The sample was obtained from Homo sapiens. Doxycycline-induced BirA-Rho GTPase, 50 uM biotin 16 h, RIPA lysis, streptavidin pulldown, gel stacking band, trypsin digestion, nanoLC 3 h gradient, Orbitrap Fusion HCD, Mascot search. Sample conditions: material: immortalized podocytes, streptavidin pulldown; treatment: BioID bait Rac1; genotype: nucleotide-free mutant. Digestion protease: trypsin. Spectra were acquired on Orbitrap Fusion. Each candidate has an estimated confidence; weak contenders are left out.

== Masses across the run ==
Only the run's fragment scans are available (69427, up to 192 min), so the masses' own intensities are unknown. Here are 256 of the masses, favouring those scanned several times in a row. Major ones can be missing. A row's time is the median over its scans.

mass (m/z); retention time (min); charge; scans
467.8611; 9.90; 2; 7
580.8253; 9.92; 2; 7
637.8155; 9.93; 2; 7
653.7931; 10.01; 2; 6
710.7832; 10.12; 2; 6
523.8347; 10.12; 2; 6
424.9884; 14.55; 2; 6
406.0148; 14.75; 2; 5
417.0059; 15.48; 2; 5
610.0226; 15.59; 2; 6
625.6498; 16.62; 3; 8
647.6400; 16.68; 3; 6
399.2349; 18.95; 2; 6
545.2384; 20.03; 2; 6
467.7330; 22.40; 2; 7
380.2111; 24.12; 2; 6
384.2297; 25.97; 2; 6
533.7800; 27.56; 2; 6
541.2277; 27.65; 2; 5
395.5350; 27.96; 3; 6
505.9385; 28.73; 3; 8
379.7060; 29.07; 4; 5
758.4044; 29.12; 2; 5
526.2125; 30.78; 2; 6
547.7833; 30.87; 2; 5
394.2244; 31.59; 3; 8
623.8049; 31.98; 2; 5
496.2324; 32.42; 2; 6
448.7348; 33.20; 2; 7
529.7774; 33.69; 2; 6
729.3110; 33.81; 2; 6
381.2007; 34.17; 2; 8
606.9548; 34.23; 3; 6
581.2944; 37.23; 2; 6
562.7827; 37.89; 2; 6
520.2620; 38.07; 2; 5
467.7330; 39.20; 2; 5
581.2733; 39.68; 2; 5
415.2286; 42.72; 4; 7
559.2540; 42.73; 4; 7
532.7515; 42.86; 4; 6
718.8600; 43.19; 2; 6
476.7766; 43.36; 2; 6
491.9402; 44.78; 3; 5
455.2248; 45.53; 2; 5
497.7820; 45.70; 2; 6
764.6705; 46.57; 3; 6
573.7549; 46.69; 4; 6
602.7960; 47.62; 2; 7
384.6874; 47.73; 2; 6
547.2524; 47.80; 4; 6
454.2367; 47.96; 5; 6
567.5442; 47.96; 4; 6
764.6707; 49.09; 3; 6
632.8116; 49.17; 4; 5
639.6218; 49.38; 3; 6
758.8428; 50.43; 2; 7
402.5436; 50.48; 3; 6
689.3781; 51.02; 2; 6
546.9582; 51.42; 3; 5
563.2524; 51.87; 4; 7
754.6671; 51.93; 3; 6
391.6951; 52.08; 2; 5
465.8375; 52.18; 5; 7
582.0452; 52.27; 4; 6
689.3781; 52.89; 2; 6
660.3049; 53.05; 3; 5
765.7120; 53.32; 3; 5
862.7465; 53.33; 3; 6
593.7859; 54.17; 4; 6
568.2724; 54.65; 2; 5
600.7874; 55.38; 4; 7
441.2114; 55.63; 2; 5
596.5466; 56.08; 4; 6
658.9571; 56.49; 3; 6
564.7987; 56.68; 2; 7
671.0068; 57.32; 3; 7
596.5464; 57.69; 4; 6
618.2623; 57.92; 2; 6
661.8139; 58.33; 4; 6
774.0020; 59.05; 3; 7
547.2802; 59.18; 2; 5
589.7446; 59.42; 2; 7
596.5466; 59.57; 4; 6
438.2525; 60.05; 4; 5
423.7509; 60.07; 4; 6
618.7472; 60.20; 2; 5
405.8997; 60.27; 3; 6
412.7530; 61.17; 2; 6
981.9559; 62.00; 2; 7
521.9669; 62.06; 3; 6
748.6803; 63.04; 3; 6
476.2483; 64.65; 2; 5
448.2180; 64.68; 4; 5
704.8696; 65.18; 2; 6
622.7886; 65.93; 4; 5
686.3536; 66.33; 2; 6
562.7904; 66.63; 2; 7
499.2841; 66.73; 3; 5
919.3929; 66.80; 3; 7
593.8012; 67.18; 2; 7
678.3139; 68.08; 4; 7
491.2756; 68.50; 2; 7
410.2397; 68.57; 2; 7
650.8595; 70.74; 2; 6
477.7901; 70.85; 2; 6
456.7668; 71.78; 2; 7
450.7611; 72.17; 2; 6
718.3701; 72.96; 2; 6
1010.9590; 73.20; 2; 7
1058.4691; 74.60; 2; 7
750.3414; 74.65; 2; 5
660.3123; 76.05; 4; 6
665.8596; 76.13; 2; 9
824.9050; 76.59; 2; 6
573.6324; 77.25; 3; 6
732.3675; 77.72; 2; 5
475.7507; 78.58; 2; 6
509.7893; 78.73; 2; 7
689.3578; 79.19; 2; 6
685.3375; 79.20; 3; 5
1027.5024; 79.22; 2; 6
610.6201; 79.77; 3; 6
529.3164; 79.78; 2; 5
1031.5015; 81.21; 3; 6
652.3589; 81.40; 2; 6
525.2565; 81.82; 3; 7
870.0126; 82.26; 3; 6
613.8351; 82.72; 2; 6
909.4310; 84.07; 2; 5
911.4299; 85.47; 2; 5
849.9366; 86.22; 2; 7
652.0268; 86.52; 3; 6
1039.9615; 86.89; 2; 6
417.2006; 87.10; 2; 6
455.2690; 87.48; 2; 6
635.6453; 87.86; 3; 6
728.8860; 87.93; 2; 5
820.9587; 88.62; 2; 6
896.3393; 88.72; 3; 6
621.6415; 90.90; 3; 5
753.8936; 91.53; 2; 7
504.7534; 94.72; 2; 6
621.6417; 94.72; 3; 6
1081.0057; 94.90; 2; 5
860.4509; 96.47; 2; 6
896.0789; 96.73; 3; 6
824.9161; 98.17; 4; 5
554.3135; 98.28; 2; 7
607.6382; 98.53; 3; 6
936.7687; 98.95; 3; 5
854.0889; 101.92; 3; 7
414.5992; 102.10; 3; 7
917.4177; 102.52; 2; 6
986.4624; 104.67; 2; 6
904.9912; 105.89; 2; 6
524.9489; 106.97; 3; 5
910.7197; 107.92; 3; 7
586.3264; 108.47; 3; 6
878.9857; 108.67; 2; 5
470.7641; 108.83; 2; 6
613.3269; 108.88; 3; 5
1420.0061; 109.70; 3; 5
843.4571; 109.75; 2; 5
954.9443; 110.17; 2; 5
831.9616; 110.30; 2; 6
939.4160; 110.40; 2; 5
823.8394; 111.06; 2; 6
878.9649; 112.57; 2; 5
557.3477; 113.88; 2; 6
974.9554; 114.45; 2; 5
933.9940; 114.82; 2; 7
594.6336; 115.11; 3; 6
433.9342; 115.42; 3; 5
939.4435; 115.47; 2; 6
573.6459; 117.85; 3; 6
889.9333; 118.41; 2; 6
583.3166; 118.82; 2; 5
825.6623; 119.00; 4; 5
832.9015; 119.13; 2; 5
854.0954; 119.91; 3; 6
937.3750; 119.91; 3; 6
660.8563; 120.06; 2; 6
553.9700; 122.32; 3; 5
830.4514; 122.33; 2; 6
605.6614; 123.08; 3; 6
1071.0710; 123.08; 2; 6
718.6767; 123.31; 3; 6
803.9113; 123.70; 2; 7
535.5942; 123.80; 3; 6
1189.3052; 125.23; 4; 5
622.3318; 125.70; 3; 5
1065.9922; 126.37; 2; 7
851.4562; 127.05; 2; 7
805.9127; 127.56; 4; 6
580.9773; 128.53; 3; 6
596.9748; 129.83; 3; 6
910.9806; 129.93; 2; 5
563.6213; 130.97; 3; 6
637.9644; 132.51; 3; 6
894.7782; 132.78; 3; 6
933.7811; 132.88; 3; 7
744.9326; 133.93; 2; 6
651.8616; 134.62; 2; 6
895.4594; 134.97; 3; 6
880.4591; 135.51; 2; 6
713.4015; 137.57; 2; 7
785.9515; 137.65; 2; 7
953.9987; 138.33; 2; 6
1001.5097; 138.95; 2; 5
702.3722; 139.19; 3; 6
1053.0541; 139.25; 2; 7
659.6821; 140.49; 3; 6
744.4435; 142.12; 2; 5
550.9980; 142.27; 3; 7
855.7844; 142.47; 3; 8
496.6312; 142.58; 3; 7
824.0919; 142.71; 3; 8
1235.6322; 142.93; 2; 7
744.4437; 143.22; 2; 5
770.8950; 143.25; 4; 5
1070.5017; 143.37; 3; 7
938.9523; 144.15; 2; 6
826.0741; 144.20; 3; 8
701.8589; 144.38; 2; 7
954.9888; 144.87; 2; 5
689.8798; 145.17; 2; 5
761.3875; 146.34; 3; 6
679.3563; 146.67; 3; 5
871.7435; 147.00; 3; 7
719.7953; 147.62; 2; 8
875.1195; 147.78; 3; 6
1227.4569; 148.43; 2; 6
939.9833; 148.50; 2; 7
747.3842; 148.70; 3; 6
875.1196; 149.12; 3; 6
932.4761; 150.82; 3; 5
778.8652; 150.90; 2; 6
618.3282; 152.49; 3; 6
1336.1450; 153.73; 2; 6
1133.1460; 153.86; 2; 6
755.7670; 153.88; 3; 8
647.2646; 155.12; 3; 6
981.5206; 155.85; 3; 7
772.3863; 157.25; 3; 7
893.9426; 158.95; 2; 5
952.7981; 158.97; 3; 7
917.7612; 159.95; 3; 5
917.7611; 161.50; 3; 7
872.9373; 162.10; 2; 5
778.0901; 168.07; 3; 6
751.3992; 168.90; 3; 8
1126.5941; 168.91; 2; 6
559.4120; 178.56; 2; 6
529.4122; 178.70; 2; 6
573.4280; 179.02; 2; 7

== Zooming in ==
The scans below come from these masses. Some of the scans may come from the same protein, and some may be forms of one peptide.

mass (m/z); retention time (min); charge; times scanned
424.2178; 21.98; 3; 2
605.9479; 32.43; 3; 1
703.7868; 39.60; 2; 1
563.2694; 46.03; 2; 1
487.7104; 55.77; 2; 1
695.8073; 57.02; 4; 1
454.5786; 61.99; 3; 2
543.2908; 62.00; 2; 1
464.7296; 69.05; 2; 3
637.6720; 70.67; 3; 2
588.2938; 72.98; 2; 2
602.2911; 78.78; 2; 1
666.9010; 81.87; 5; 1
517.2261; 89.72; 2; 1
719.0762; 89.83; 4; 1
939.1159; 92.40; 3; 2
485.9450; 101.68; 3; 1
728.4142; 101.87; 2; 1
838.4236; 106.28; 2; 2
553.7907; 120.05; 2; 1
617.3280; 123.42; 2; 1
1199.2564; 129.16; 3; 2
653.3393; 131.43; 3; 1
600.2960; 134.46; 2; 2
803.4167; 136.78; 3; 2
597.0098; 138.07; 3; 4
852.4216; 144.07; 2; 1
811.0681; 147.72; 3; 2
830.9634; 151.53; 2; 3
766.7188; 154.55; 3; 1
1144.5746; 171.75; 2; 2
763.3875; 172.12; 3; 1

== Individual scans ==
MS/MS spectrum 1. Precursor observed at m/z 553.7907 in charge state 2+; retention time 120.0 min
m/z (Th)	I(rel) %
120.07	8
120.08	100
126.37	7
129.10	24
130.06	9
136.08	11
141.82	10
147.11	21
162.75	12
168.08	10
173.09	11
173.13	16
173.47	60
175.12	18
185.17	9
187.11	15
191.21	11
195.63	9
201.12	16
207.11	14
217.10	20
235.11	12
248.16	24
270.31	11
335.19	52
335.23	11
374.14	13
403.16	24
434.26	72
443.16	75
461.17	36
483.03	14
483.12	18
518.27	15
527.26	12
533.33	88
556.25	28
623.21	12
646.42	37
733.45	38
Marked peaks: 120.08 (immonium F) | 129.10 (y(1)-H2O) | 147.11 (y(1)) | 173.13 (internal-SL-CO) | 187.11 (internal-VS) | 201.12 (internal-SL) | 207.11 (internal-FS-CO) | 217.10 (internal-FS-H2O) | 235.11 (internal-FS) | 248.16 (y(2)) | 335.19 (y(3)) | 374.14 (b(3)) | 434.26 (y(4)) | 443.16 (b(4)-H2O) | 461.17 (b(4)) | 533.33 (y(5)) | 556.25 (b(5)-H2O) | 646.42 (y(6)) | 733.45 (y(7))
Proposed peptide: (-17.03)-QDFSLVVSTK (99%)

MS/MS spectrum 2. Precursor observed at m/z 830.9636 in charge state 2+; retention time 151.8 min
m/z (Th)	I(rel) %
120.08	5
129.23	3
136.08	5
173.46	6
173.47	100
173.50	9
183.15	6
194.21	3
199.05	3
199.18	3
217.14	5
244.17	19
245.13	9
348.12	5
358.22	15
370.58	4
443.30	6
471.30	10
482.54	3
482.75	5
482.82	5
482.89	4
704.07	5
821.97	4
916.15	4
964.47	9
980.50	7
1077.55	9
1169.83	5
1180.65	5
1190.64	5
Marked peaks: 120.08 (immonium F) | 183.15 (a(2)) | 244.17 (y(2)) | 358.22 (b(3)) | 443.30 (a(4)) | 471.30 (b(4)) | 821.97 (prec-H2O(2+)) | 964.47 (y(8)) | 1077.55 (y(9)) | 1190.64 (y(10))
Proposed peptide: IPFIILSEEFIDPK (90%)

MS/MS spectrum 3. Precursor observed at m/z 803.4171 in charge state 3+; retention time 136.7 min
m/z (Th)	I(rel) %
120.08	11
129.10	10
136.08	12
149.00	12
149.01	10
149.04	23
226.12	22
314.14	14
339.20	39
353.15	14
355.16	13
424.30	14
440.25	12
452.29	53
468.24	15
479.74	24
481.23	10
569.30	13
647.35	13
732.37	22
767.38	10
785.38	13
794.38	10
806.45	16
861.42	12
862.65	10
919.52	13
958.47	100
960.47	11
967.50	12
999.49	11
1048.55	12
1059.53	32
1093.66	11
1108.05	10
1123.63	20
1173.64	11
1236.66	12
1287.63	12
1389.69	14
Marked peaks: 226.12 (b(2)) | 339.20 (b(3)) | 355.16 (internal-PEQ) | 424.30 (a(4)) | 452.29 (b(4)) | 479.74 (y(8)(2+)) | 732.37 (y(6)) | 806.45 (b(7)) | 861.42 (y(7)) | 919.52 (b(8)) | 958.47 (y(8)) | 1059.53 (y(9)) | 1236.66 (b(11)) | 1287.63 (y(11))
Proposed peptide: PQLIPEQITTDITPEC(+58.01)LVSPR (99%)

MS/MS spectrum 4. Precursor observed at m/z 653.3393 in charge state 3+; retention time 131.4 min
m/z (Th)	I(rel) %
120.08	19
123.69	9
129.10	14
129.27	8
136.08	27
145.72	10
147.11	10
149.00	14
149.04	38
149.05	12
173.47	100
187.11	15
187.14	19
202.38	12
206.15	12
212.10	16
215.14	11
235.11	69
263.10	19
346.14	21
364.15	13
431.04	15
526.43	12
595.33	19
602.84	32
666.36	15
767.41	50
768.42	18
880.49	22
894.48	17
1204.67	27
Marked peaks: 120.08 (immonium F) | 136.08 (immonium Y) | 187.14 (internal-TI-CO) | 212.10 (internal-NP) | 215.14 (internal-TI) | 235.11 (a(2)) | 263.10 (b(2)) | 346.14 (b(3)-H2O) | 364.15 (b(3)) | 595.33 (y(4)) | 602.84 (y(10)(2+)) | 666.36 (y(5)) | 767.41 (y(6)) | 880.49 (y(7)) | 1204.67 (y(10))
Proposed peptide: DFTIYNPNLLTASK(+58.01)FR (35%); or anything else (65%)

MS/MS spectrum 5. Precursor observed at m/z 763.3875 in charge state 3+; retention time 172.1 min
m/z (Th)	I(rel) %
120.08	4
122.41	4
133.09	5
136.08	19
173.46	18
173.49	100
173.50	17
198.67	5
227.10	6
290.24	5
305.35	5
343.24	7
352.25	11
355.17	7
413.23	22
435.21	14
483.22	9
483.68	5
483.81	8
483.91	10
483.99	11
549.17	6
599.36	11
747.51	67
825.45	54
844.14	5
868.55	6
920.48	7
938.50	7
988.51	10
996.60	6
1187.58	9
Marked peaks: 136.08 (immonium Y) | 343.24 (y(3)) | 355.17 (b(4)-H2O) | 413.23 (y(8)(2+)) | 483.22 (internal-PEGQA) | 599.36 (y(6)) | 825.45 (y(8)) | 988.51 (y(9)) | 1187.58 (b(11))
Proposed peptide: DGTVLC(+58.01)ELINALYPEGQAPVK (90%)

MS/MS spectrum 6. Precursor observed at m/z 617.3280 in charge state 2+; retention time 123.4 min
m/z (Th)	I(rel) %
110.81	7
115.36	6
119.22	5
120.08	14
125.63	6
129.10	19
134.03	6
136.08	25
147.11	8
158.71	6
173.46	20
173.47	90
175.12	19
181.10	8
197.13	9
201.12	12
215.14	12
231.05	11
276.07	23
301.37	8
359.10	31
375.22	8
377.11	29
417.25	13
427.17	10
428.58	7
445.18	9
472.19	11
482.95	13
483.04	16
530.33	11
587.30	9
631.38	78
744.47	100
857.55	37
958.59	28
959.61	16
Marked peaks: 134.03 (a(1)) | 175.12 (y(1)) | 197.13 (internal-TL-H2O) | 215.14 (internal-TL) | 276.07 (b(2)) | 359.10 (b(3)-H2O) | 377.11 (b(3)) | 417.25 (y(3)) | 472.19 (b(4)-H2O) | 530.33 (y(4)) | 631.38 (y(5)) | 744.47 (y(6)) | 857.55 (y(7)) | 958.59 (y(8))
Proposed peptide: C(+58.01)NTLITLIER (99%)

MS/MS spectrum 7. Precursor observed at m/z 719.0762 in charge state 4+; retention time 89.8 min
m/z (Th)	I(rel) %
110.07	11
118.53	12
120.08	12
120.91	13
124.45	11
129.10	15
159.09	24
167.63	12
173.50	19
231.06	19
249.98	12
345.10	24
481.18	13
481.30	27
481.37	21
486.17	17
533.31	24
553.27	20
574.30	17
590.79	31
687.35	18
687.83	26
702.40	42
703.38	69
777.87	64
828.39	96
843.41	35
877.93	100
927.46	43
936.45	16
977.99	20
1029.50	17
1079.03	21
Marked peaks: 110.07 (immonium H) | 159.09 (immonium W) | 231.06 (b(2)) | 345.10 (b(3)) | 590.79 (y(10)(2+)) | 777.87 (y(14)(2+)) | 828.39 (y(15)(2+)) | 843.41 (y(7)) | 877.93 (y(16)(2+)) | 927.46 (y(17)(2+)) | 977.99 (y(18)(2+)) | 1079.03 (y(20)(2+))
Proposed peptide: DDNWGETTTVVTGTSEHSISHDDLTR (90%)

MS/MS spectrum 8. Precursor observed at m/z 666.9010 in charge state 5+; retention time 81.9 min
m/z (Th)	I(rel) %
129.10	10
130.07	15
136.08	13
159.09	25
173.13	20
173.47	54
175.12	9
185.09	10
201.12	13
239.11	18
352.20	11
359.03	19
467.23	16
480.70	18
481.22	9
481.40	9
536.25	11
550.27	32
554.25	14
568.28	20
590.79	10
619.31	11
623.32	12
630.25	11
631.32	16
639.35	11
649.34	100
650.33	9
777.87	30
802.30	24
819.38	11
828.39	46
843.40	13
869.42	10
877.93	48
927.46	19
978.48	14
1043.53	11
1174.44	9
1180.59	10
Relative to scan 7, this peptide measures about 457.19 Da heavier. Recurring here: scan 7's y(7), y(10)(2+), y(14)(2+), y(15)(2+), y(16)(2+) and y(17)(2+). Moved by the same mass: that scan's b(3) to 802.30 (b(7) here).
Marked peaks: 159.09 (immonium W) | 175.12 (y(1)) | 467.23 (internal-EHSI) | 590.79 (y(10)(2+)) | 619.31 (y(5)) | 777.87 (y(14)(2+)) | 802.30 (b(7)) | 819.38 (y(15)-H2O(2+)) | 828.39 (y(15)(2+)) | 843.40 (y(7)) | 869.42 (y(16)-NH3(2+)) | 877.93 (y(16)(2+)) | 927.46 (y(17)(2+)) | 1043.53 (y(9)) | 1174.44 (b(10)) | 1180.59 (y(10))
Proposed peptide: GDERDDNWGETTTVVTGTSEHSISHDDLTR (90%)

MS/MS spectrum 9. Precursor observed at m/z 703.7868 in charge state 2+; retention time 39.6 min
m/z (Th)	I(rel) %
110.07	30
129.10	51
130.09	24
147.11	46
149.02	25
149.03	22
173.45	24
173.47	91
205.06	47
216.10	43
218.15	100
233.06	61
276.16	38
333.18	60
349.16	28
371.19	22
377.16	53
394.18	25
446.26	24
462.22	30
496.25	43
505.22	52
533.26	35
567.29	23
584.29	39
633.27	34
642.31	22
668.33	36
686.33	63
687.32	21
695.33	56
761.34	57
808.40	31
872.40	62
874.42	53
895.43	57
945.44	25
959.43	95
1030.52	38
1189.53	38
Marked peaks: 205.06 (a(2)) | 233.06 (b(2)) | 333.18 (y(3)) | 496.25 (y(4)) | 567.29 (y(5)) | 668.33 (y(6)) | 872.40 (y(8)) | 895.43 (y(9)-CH4SO) | 959.43 (y(9))
Proposed peptide: C(+58.01)ASQSGM(+15.99)TAYGTR (99%)

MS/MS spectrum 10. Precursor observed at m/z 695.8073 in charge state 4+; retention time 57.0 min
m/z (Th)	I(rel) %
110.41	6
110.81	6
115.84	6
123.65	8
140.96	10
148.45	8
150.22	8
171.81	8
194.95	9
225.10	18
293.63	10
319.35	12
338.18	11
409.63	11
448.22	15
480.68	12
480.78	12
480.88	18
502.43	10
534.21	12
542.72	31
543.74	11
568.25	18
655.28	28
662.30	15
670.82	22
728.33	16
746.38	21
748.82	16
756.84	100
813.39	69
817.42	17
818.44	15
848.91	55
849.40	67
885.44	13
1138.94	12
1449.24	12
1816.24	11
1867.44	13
Marked peaks: 225.10 (b(2)) | 448.22 (y(4)) | 534.21 (b(12)-NH3(2+)) | 542.72 (b(12)(2+)) | 568.25 (b(7)) | 655.28 (b(8)) | 662.30 (y(12)-NH3(2+)) | 670.82 (y(12)(2+)) | 728.33 (y(13)(2+)) | 746.38 (y(7)) | 756.84 (y(14)(2+)) | 813.39 (y(15)(2+)) | 817.42 (y(8)) | 848.91 (y(16)(2+)) | 849.40 (y(16)(2+) 13C)
Proposed peptide: SHGGSAASEDNAAIGDQEEHAANIGSER (90%)

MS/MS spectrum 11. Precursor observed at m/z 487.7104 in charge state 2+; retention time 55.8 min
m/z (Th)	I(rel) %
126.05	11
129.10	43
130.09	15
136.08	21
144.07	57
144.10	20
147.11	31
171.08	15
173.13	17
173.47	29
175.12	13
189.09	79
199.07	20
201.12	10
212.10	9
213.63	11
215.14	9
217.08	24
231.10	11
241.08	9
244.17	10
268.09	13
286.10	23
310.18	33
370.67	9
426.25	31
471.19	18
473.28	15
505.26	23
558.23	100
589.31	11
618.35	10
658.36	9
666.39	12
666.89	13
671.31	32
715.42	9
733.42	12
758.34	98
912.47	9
Marked peaks: 129.10 (y(1)-H2O) | 130.09 (y(1)-NH3) | 136.08 (immonium Y) | 147.11 (y(1)) | 173.13 (internal-SI-CO) | 189.09 (a(2)) | 199.07 (b(2)-H2O) | 201.12 (internal-SI) | 217.08 (b(2)) | 286.10 (b(3)-H2O) | 310.18 (y(2)) | 370.67 (y(6)-H2O(2+)) | 471.19 (y(3)) | 558.23 (y(4)) | 671.31 (y(5)) | 758.34 (y(6))
Proposed peptide: DTSISC(+58.01)YK (99%)

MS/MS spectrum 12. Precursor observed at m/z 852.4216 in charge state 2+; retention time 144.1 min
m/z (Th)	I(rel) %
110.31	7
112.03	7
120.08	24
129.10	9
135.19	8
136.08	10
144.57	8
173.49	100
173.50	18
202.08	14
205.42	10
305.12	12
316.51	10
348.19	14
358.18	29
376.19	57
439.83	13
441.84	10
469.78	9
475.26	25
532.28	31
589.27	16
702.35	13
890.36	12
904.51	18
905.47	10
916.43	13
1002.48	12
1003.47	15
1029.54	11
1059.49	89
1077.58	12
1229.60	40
Marked peaks: 120.08 (immonium F) | 348.19 (a(3)) | 358.18 (b(3)-H2O) | 376.19 (b(3)) | 475.26 (b(4)) | 532.28 (b(5)) | 589.27 (y(5)) | 702.35 (y(6)) | 1002.48 (b(10)) | 1003.47 (b(10) 13C) | 1059.49 (y(10)) | 1229.60 (b(12))
Proposed peptide: (+27.99)-FSLVGIGGQDLNEGNR (35%); or anything else (65%)

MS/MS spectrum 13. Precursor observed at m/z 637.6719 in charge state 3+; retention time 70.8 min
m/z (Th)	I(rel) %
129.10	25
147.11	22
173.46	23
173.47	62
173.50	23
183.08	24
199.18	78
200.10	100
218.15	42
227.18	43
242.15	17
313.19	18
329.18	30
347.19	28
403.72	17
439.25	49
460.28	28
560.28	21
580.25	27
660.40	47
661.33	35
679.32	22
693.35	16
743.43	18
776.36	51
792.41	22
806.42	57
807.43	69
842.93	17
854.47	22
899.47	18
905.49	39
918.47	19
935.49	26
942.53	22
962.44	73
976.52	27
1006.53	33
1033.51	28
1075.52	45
Marked peaks: 129.10 (y(1)-H2O) | 147.11 (y(1)) | 199.18 (a(2)) | 200.10 (internal-AQ) | 218.15 (y(2)) | 227.18 (b(2)) | 329.18 (y(3)-H2O) | 347.19 (y(3)) | 403.72 (b(7)(2+)) | 460.28 (y(4)) | 660.40 (y(6)) | 806.42 (b(7)) | 807.43 (y(7)) | 842.93 (y(15)(2+)) | 899.47 (y(16)(2+)) | 905.49 (b(8)) | 918.47 (y(8)-NH3) | 935.49 (y(8)) | 942.53 (y(9)-CH4SO) | 976.52 (b(9)) | 1006.53 (y(9))
Proposed peptide: ILEAHQNVAQM(+15.99)SLIEAK (99%)

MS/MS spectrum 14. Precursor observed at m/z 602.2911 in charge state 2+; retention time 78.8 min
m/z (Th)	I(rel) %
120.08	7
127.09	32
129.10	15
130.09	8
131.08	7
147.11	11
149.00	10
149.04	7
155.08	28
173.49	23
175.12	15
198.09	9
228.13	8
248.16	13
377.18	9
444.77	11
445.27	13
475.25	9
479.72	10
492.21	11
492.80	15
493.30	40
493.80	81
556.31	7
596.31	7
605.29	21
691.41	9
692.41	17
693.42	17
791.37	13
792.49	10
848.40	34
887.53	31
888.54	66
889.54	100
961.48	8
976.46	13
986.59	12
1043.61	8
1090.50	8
Marked peaks: 175.12 (y(1)) | 228.13 (b(2)) | 377.18 (y(3)) | 479.72 (y(8)-H2O(2+)) | 492.21 (y(4)) | 605.29 (y(5)) | 791.37 (y(6)) | 848.40 (y(7)) | 976.46 (y(8)) | 1090.50 (y(9))
Proposed peptide: INQGWLDS(+27.99)SR (45%); or INQGWLDSS(+27.99)R (45%)
The site of the modification is ambiguous.

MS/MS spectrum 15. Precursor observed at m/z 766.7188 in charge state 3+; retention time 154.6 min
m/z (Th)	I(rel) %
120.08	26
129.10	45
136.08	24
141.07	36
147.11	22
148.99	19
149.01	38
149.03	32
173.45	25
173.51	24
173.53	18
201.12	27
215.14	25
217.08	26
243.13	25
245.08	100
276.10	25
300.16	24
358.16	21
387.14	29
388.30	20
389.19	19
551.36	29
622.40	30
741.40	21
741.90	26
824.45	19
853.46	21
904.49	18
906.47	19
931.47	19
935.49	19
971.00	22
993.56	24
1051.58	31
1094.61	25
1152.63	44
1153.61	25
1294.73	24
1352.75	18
Marked peaks: none
Proposed peptide: none found

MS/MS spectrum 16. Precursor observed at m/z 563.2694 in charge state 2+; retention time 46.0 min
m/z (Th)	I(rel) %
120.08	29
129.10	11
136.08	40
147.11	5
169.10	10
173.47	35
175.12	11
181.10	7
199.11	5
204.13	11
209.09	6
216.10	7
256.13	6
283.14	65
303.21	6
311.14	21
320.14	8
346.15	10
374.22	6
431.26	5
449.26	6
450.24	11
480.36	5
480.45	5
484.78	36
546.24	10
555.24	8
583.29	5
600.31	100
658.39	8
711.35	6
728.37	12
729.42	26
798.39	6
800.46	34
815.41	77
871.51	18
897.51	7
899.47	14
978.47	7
Marked peaks: 120.08 (immonium F) | 136.08 (immonium Y) | 175.12 (y(1)) | 216.10 (internal-SQ) | 283.14 (a(2)) | 311.14 (b(2)) | 374.22 (y(3)) | 583.29 (y(5)-NH3) | 600.31 (y(5)) | 728.37 (y(6)) | 798.39 (y(7)-NH3) | 815.41 (y(7)) | 978.47 (y(8))
Proposed peptide: FYSQPEQAR (99%)
Probable second peptide in the scan: TGPAAAQVQVGK [z=2] - 147.11 (y(1)) | 204.13 (y(2)) | 256.13 (b(3)) | 303.21 (y(3)) | 431.26 (y(4)) | 658.39 (y(6)) | 729.42 (y(7)) | 800.46 (y(8)) | 871.51 (y(9))

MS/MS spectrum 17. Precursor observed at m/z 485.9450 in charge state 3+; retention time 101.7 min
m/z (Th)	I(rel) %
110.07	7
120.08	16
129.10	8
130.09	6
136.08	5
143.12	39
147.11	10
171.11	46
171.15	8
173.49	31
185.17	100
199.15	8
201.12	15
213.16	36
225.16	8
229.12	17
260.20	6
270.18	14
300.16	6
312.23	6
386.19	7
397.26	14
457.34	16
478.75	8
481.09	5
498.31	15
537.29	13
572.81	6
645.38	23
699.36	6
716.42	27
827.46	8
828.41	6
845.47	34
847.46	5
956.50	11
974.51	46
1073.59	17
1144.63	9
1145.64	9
Marked peaks: 110.07 (immonium H) | 120.08 (immonium F) | 129.10 (y(1)-H2O) | 130.09 (y(1)-NH3) | 143.12 (internal-VA-CO) | 147.11 (y(1)) | 171.11 (internal-VA) | 171.15 (internal-VV-CO) | 185.17 (a(2)) | 199.15 (internal-VV) | 201.12 (internal-VE-CO) | 213.16 (b(2)) | 229.12 (internal-VE) | 260.20 (y(2)) | 270.18 (internal-VVA) | 300.16 (internal-AVE) | 312.23 (b(3)) | 386.19 (internal-FTH) | 397.26 (y(3)) | 478.75 (y(8)-H2O(2+)) | 498.31 (y(4)) | 537.29 (y(9)(2+)) | 572.81 (y(10)(2+)) | 645.38 (y(5)) | 716.42 (y(6)) | 827.46 (y(7)-H2O) | 828.41 (y(7)-NH3) | 845.47 (y(7)) | 956.50 (y(8)-H2O) | 974.51 (y(8)) | 1073.59 (y(9)) | 1144.63 (y(10)) | 1145.64 (y(10) 13C)
Proposed peptide: LVVAVEEAFTHIK (99%)

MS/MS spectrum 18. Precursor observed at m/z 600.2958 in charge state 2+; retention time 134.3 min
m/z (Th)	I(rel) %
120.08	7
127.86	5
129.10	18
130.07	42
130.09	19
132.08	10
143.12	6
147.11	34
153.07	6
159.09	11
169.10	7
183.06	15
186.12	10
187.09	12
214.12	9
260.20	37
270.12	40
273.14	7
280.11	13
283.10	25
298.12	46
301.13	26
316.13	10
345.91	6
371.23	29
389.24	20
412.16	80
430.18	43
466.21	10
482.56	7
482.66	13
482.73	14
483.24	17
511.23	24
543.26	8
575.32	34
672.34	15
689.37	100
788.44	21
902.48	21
Marked peaks: 129.10 (y(1)-H2O) | 130.09 (y(1)-NH3) | 147.11 (y(1)) | 159.09 (immonium W) | 186.12 (internal-NV-CO) | 214.12 (internal-NV) | 260.20 (y(2)) | 270.12 (a(2)) | 273.14 (internal-WN-CO) | 280.11 (b(2)-H2O) | 298.12 (b(2)) | 301.13 (internal-WN) | 316.13 (internal-WE) | 371.23 (y(3)-H2O) | 389.24 (y(3)) | 412.16 (b(3)) | 430.18 (internal-NWE) | 483.24 (a(4)) | 511.23 (b(4)) | 543.26 (internal-NWEI) | 575.32 (y(4)) | 672.34 (y(5)-NH3) | 689.37 (y(5)) | 788.44 (y(6)) | 902.48 (y(7))
Proposed peptide: (-17.03)-QWNVNWEIK (99%)

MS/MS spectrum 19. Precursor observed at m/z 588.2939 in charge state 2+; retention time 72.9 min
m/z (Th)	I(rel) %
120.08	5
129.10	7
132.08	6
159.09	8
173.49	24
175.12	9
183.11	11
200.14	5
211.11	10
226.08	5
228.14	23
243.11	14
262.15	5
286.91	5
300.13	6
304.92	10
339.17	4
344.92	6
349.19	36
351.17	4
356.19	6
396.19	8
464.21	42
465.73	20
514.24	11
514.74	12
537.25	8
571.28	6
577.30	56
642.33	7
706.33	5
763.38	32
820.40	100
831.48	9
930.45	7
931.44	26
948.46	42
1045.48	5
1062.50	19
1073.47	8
Marked peaks: 159.09 (immonium W) | 175.12 (y(1)) | 200.14 (a(2)) | 211.11 (b(2)-NH3) | 228.14 (b(2)) | 243.11 (internal-NQ) | 262.15 (y(2)) | 300.13 (internal-NQG) | 339.17 (b(3)-NH3) | 349.19 (y(3)) | 356.19 (b(3)) | 396.19 (b(4)-NH3) | 464.21 (y(4)) | 465.73 (y(8)-H2O(2+)) | 577.30 (y(5)) | 763.38 (y(6)) | 820.40 (y(7)) | 930.45 (y(8)-H2O) | 931.44 (y(8)-NH3) | 948.46 (y(8)) | 1045.48 (y(9)-NH3) | 1062.50 (y(9))
Proposed peptide: INQGWLDSSR (99%)

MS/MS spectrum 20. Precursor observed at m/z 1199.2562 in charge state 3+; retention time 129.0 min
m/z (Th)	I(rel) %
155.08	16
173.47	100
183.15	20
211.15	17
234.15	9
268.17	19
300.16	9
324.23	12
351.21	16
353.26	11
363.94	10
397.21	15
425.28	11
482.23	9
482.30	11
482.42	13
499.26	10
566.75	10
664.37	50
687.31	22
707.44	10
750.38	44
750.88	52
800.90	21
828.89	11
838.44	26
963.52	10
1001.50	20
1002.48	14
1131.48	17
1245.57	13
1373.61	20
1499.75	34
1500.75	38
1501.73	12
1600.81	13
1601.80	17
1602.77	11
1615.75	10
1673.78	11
Marked peaks: 234.15 (y(2)) | 268.17 (internal-GPL) | 300.16 (internal-LEG) | 324.23 (internal-PLI) | 397.21 (y(3)) | 499.26 (internal-PGSGSI) | 664.37 (y(6)) | 687.31 (b(12)(2+)) | 750.38 (y(15)(2+)) | 750.88 (y(15)(2+) 13C) | 800.90 (y(16)(2+)) | 838.44 (y(8)) | 1001.50 (y(9)) | 1131.48 (b(10)) | 1373.61 (b(12)) | 1499.75 (y(15)) | 1500.75 (y(15) 13C) | 1600.81 (y(16)) | 1601.80 (y(16) 13C) | 1615.75 (b(14))
Proposed peptide: KLDDQSEDEALELEGPLITPGSGSIYSSPGLYSK (90%)

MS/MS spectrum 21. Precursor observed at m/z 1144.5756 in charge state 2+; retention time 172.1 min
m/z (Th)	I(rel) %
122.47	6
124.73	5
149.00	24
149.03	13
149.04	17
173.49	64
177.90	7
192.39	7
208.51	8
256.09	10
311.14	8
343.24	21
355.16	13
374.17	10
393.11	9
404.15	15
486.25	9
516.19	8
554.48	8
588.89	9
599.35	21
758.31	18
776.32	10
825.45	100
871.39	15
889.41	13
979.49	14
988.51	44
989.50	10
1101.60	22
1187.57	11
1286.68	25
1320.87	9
The same neutral mass as scan 5, in a different charge state and at about the same time. Shared peaks include scan 5's b(11), y(3), y(6), y(8) and y(9).
Marked peaks: 256.09 (b(3)-H2O) | 343.24 (y(3)) | 355.16 (b(4)-H2O) | 486.25 (b(5)) | 599.35 (y(6)) | 758.31 (b(7)-H2O) | 776.32 (b(7)) | 825.45 (y(8)) | 871.39 (b(8)-H2O) | 889.41 (b(8)) | 988.51 (y(9)) | 1101.60 (y(10)) | 1187.57 (b(11)) | 1286.68 (y(12))
Proposed peptide: DGTVLC(+58.01)ELINALYPEGQAPVK (90%)

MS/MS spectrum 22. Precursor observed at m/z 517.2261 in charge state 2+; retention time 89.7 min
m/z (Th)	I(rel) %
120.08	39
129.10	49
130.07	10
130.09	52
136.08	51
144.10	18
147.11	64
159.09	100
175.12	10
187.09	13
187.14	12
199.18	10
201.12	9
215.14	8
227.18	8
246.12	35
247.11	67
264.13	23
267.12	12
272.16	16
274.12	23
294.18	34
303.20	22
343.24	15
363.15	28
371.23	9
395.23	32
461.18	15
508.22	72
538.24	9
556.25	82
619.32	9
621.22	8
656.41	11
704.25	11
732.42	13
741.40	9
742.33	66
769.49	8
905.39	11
Marked peaks: 120.08 (immonium F) | 129.10 (y(1)-H2O) | 130.09 (y(1)-NH3) | 136.08 (immonium Y) | 147.11 (y(1)) | 159.09 (immonium W) | 264.13 (a(2)) | 274.12 (b(2)-H2O) | 294.18 (y(2)) | 363.15 (y(5)-NH3(2+)) | 395.23 (y(3)) | 461.18 (b(3)-NH3) | 508.22 (prec-H2O(2+)) | 538.24 (y(4)-H2O) | 556.25 (y(4)) | 621.22 (b(4)-H2O) | 742.33 (y(5)) | 905.39 (y(6))
Proposed peptide: QYWC(+58.01)TFK (99%)

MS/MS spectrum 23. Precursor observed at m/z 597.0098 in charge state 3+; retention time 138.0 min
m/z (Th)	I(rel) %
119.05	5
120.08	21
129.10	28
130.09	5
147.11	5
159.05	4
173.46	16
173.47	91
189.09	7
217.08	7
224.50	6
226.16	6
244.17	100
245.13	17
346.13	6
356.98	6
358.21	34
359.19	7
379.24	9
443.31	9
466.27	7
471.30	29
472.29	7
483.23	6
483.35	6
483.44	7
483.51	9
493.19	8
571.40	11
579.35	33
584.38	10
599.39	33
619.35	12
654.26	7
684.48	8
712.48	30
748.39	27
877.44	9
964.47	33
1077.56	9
Compared with scan 2, the neutral mass is about 128.09 Da heavier. The peaks in common include that scan's y(2), y(8) and y(9). Moved by the same mass: that scan's b(4) to 599.39 (b(5) here).
Marked peaks: 120.08 (immonium F) | 129.10 (y(1)-H2O) | 130.09 (y(1)-NH3) | 147.11 (y(1)) | 189.09 (internal-SE-CO) | 217.08 (internal-SE) | 226.16 (y(2)-H2O) | 244.17 (y(2)) | 245.13 (internal-PF) | 346.13 (internal-SEE) | 358.21 (internal-IPF) | 359.19 (y(3)) | 471.30 (internal-IPFI) | 493.19 (internal-SEEF) | 571.40 (a(5)) | 584.38 (internal-PFIIL) | 599.39 (b(5)) | 619.35 (y(5)) | 712.48 (b(6)) | 748.39 (y(6)) | 877.44 (y(7)) | 964.47 (y(8)) | 1077.56 (y(9))
Proposed peptide: KIPFIILSEEFIDPK (99%)

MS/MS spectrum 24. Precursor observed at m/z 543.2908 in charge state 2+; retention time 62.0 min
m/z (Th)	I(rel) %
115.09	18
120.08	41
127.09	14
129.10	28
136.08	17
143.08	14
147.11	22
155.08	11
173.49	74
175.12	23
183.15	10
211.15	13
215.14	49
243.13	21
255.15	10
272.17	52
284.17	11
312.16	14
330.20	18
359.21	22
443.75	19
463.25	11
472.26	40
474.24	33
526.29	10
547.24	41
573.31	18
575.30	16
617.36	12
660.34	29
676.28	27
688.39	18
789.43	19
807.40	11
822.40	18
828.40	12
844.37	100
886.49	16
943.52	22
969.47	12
Marked peaks: 115.09 (a(2)) | 129.10 (y(1)-H2O) | 136.08 (immonium Y) | 143.08 (b(2)) | 147.11 (y(1)) | 284.17 (y(2)) | 443.75 (y(7)(2+)) | 463.25 (y(8)-H2O(2+)) | 472.26 (y(8)(2+)) | 575.30 (y(4)) | 688.39 (y(5)) | 789.43 (y(6)) | 886.49 (y(7)) | 943.52 (y(8))
Proposed peptide: AAGPTIQYHK (99%)

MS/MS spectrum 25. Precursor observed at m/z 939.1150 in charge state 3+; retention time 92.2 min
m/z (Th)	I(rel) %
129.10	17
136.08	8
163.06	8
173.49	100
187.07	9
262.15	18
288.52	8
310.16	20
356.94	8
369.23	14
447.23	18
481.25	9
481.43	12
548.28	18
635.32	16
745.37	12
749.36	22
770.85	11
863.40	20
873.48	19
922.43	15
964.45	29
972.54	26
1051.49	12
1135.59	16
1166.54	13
Marked peaks: 136.08 (immonium Y) | 187.07 (internal-GE) | 262.15 (y(2)) | 447.23 (y(4)) | 548.28 (y(5)) | 635.32 (y(6)) | 749.36 (y(7)) | 863.40 (y(8)) | 873.48 (b(6)) | 922.43 (y(17)(2+)) | 964.45 (y(9)) | 972.54 (b(7)) | 1051.49 (y(10)) | 1135.59 (b(8))
Proposed peptide: KVSGFK(+226.08)VYSLGEENSTNNSTGQSR (40%); or anything else (60%)

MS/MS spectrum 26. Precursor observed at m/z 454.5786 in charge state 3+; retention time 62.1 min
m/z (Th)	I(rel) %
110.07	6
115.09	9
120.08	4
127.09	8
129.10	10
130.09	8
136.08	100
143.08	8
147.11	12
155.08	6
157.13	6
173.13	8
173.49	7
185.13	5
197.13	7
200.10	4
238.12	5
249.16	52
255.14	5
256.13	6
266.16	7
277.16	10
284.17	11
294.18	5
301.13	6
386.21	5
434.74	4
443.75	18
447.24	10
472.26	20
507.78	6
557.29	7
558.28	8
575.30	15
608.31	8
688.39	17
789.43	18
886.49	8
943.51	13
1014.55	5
Compared with scan 24, this peptide measures about 276.15 Da heavier. The peaks in common include scan 24's y(2), y(4), y(5), y(6), y(7), y(7)(2+), y(8) and y(8)(2+).
Marked peaks: 110.07 (immonium H) | 115.09 (internal-AA-CO) | 127.09 (internal-GP-CO) | 129.10 (y(1)-H2O) | 130.09 (y(1)-NH3) | 136.08 (immonium Y) | 143.08 (internal-AA) | 147.11 (y(1)) | 155.08 (internal-GP) | 157.13 (internal-LA-CO) | 185.13 (internal-LA) | 200.10 (internal-AAG) | 238.12 (internal-GPT-H2O) | 249.16 (a(2)) | 256.13 (internal-GPT) | 266.16 (y(2)-H2O) | 277.16 (b(2)) | 284.17 (y(2)) | 301.13 (internal-YH) | 386.21 (y(6)-H2O(2+)) | 434.74 (y(7)-H2O(2+)) | 443.75 (y(7)(2+)) | 447.24 (y(3)) | 472.26 (y(8)(2+)) | 507.78 (y(9)(2+)) | 557.29 (y(4)-H2O) | 558.28 (y(4)-NH3) | 575.30 (y(4)) | 608.31 (b(11)(2+)) | 688.39 (y(5)) | 789.43 (y(6)) | 886.49 (y(7)) | 943.51 (y(8)) | 1014.55 (y(9))
Proposed peptide: YLAAGPTIQYHK (99%)

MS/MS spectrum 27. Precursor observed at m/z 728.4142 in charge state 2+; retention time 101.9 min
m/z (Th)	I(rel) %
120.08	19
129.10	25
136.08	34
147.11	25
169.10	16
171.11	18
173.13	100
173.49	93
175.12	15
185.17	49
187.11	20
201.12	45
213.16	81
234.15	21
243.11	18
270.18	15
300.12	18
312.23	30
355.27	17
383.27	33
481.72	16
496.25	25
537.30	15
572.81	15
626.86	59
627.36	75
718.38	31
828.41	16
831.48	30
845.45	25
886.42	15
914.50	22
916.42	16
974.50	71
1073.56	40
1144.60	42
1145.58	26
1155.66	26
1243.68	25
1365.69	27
The same neutral mass as scan 17, at another charge and at about the same time. The peaks in common include that scan's b(2), b(3), y(1), y(7), y(8), y(9), y(10) and y(10)(2+).
Marked peaks: 120.08 (immonium F) | 129.10 (y(1)-H2O) | 147.11 (y(1)) | 171.11 (internal-VA) | 185.17 (a(2)) | 213.16 (b(2)) | 270.18 (internal-VVA) | 312.23 (b(3)) | 355.27 (a(4)) | 383.27 (b(4)) | 572.81 (y(10)(2+)) | 627.36 (y(5)-H2O) | 845.45 (y(7)) | 974.50 (y(8)) | 1073.56 (y(9)) | 1144.60 (y(10)) | 1243.68 (y(11))
Proposed peptide: LVVAVEEAFTHIK (99%)

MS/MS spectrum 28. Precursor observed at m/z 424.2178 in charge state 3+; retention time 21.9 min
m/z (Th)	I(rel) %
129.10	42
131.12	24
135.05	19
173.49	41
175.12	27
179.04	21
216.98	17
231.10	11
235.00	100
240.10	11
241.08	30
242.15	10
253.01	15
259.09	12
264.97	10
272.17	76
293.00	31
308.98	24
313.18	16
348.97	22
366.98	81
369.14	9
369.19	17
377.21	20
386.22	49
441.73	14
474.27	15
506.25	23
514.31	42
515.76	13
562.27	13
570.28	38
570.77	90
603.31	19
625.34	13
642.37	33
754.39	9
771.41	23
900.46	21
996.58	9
Marked peaks: 175.12 (y(1)) | 231.10 (internal-EE-CO) | 241.08 (internal-EE-H2O) | 242.15 (b(2)) | 259.09 (internal-EE) | 272.17 (y(2)) | 313.18 (y(5)-NH3(2+)) | 369.19 (y(3)-NH3) | 377.21 (y(6)-H2O(2+)) | 386.22 (y(3)) | 441.73 (y(7)-H2O(2+)) | 506.25 (y(8)-H2O(2+)) | 514.31 (y(4)) | 570.28 (y(9)-H2O(2+)) | 570.77 (y(9)-NH3(2+)) | 625.34 (y(5)-NH3) | 642.37 (y(5)) | 754.39 (y(6)-NH3) | 771.41 (y(6)) | 900.46 (y(7))
Proposed peptide: LQEEEQKNPR (99%)

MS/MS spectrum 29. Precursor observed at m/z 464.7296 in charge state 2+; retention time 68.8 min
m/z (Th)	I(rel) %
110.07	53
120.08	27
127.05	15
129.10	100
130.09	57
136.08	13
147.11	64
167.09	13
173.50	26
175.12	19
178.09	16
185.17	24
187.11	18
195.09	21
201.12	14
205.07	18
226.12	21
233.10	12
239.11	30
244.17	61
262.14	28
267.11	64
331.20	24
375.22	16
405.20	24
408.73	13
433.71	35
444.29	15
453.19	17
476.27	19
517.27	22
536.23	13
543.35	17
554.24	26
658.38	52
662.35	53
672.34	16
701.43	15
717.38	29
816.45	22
Marked peaks: 110.07 (immonium H) | 129.10 (y(1)-H2O) | 130.09 (y(1)-NH3) | 147.11 (y(1)) | 239.11 (a(2)) | 262.14 (y(2)) | 267.11 (b(2)) | 375.22 (y(3)) | 453.19 (b(3)) | 476.27 (y(4)) | 536.23 (b(4)-H2O) | 554.24 (b(4)) | 662.35 (y(5))
Proposed peptide: (+27.99)-THWTLDK (85%); or anything else (15%)

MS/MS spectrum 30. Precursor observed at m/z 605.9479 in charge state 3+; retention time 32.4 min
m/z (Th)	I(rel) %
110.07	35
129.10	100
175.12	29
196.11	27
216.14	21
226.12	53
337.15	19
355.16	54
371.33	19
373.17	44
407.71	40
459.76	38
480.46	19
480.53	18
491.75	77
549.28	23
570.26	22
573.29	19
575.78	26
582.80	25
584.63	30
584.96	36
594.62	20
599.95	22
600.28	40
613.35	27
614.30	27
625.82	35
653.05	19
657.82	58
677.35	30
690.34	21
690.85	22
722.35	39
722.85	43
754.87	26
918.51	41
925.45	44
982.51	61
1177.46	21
Marked peaks: 110.07 (immonium H) | 175.12 (y(1)) | 216.14 (a(2)) | 226.12 (b(2)-H2O) | 355.16 (b(3)-H2O) | 373.17 (b(3)) | 407.71 (y(6)(2+)) | 459.76 (y(8)-CH4SO(2+)) | 491.75 (y(8)(2+)) | 549.28 (y(4)) | 570.26 (b(11)(2+)) | 599.95 (prec-H2O(3+)) | 600.28 (prec-NH3(3+)) | 613.35 (y(5)-CH4SO) | 614.30 (y(11)(2+)) | 625.82 (y(12)-CH4SO(2+)) | 657.82 (y(12)(2+)) | 677.35 (y(5)) | 690.34 (y(13)-CH4SO(2+)) | 722.35 (y(13)(2+)) | 722.85 (y(13)(2+) 13C) | 982.51 (y(8))
Proposed peptide: (+27.99)-SKEESSGTPAHQM(+15.99)NLR (90%)

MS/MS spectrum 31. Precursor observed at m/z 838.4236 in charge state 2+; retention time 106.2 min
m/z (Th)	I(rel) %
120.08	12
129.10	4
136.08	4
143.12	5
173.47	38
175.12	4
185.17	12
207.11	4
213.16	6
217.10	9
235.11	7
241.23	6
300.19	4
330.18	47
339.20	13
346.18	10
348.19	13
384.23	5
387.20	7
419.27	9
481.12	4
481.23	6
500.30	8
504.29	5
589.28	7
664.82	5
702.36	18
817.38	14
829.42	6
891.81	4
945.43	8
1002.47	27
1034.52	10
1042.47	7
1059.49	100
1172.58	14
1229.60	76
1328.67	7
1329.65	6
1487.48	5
Marked peaks: 120.08 (immonium F) | 175.12 (y(1)) | 185.17 (internal-LV-CO) | 207.11 (a(2)) | 213.16 (internal-LV) | 217.10 (b(2)-H2O) | 235.11 (b(2)) | 300.19 (internal-SLV) | 330.18 (b(3)-H2O) | 346.18 (y(3)) | 348.19 (b(3)) | 504.29 (b(5)) | 589.28 (y(5)) | 702.36 (y(6)) | 817.38 (y(7)) | 829.42 (prec-H2O(2+)) | 1002.47 (y(9)) | 1042.47 (y(10)-NH3) | 1059.49 (y(10)) | 1172.58 (y(11)) | 1229.60 (y(12)) | 1328.67 (y(13))
Proposed peptide: FSLVGIGGQDLNEGNR (99%)

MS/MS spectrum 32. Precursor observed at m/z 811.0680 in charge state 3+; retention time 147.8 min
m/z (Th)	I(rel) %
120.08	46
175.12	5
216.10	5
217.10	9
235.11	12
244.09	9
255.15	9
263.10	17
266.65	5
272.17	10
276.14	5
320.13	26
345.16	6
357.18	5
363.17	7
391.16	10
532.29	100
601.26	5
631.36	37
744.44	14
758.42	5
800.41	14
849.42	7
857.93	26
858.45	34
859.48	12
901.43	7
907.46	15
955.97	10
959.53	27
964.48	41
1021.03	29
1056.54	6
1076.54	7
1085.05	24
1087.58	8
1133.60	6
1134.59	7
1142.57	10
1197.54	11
Marked peaks: none
Proposed peptide: no peptide assigned

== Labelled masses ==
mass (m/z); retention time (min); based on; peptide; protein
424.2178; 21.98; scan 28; LQEEEQKNPR; VANGL2
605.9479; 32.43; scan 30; (+27.99)-SKEESSGTPAHQM(+15.99)NLR; FERMT2
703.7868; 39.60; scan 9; C(+58.01)ASQSGM(+15.99)TAYGTR; CNN2
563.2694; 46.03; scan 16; FYSQPEQAR; NRK
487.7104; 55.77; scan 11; DTSISC(+58.01)YK; FERMT2
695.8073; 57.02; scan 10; SHGGSAASEDNAAIGDQEEHAANIGSER; NRK
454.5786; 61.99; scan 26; YLAAGPTIQYHK; VANGL2
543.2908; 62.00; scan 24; AAGPTIQYHK; VANGL2
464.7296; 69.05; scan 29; (+27.99)-THWTLDK; FERMT2 (or a close relative)
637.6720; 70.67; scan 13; ILEAHQNVAQM(+15.99)SLIEAK; FERMT2
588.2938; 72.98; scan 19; INQGWLDSSR; FERMT2
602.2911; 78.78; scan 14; INQGWLDS(+27.99)SR (site uncertain); FERMT2
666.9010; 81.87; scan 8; GDERDDNWGETTTVVTGTSEHSISHDDLTR; VANGL2
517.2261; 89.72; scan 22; QYWC(+58.01)TFK; FERMT2
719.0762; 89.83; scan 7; DDNWGETTTVVTGTSEHSISHDDLTR; VANGL2
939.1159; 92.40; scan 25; KVSGFK(+226.08)VYSLGEENSTNNSTGQSR (only a guess); VANGL2, if the peptide is right
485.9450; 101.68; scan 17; LVVAVEEAFTHIK; VANGL2
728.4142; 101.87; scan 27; LVVAVEEAFTHIK; VANGL2
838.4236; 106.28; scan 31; FSLVGIGGQDLNEGNR; LCP1
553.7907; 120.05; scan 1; (-17.03)-QDFSLVVSTK; VANGL2
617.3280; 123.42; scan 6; C(+58.01)NTLITLIER; SMARCA5
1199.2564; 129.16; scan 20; KLDDQSEDEALELEGPLITPGSGSIYSSPGLYSK; FERMT2
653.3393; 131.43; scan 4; DFTIYNPNLLTASK(+58.01)FR (only a guess); VANGL1, if the peptide is right
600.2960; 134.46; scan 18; (-17.03)-QWNVNWEIK; FERMT2
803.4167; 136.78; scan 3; PQLIPEQITTDITPEC(+58.01)LVSPR; FERMT2
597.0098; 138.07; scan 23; KIPFIILSEEFIDPK; VANGL1
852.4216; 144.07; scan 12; (+27.99)-FSLVGIGGQDLNEGNR (only a guess); LCP1, if the peptide is right
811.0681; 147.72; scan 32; unassigned; -
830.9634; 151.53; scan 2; IPFIILSEEFIDPK; VANGL1
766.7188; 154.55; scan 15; unassigned; -
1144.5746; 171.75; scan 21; DGTVLC(+58.01)ELINALYPEGQAPVK; TAGLN2
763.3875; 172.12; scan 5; DGTVLC(+58.01)ELINALYPEGQAPVK; TAGLN2

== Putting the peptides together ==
- Scans 1, 7, 8, 17, 24, 26, 27 and 28: 7 peptides of Vang-like protein 2 (VANGL2, Q9ULK5). These scans cover residues 61-90, 359-371, 373-382, 441-452 and 483-492 of its 521 residues. Scan 25 may belong here too.
- Scans 2 and 23: 2 peptides of Vang-like protein 1 (VANGL1, Q8TAA9). These scans cover residues 496-510 of its 524 residues. Scan 4 may belong here too.
- Scans 3, 11, 13, 14, 18, 19, 20, 22, 29 and 30: 9 peptides of Fermitin family homolog 2 (FERMT2, Q96AC1). These scans cover residues 75-81, 154-187, 248-257, 394-424, 505-525, 539-555 and 614-622 of its 680 residues. 1 of the peptides could also come from a close relative.
- Scans 10 and 16: 2 peptides of Nik-related protein kinase (NRK, Q7Z2Y5). These scans cover residues 674-682 and 1027-1054 of its 1582 residues.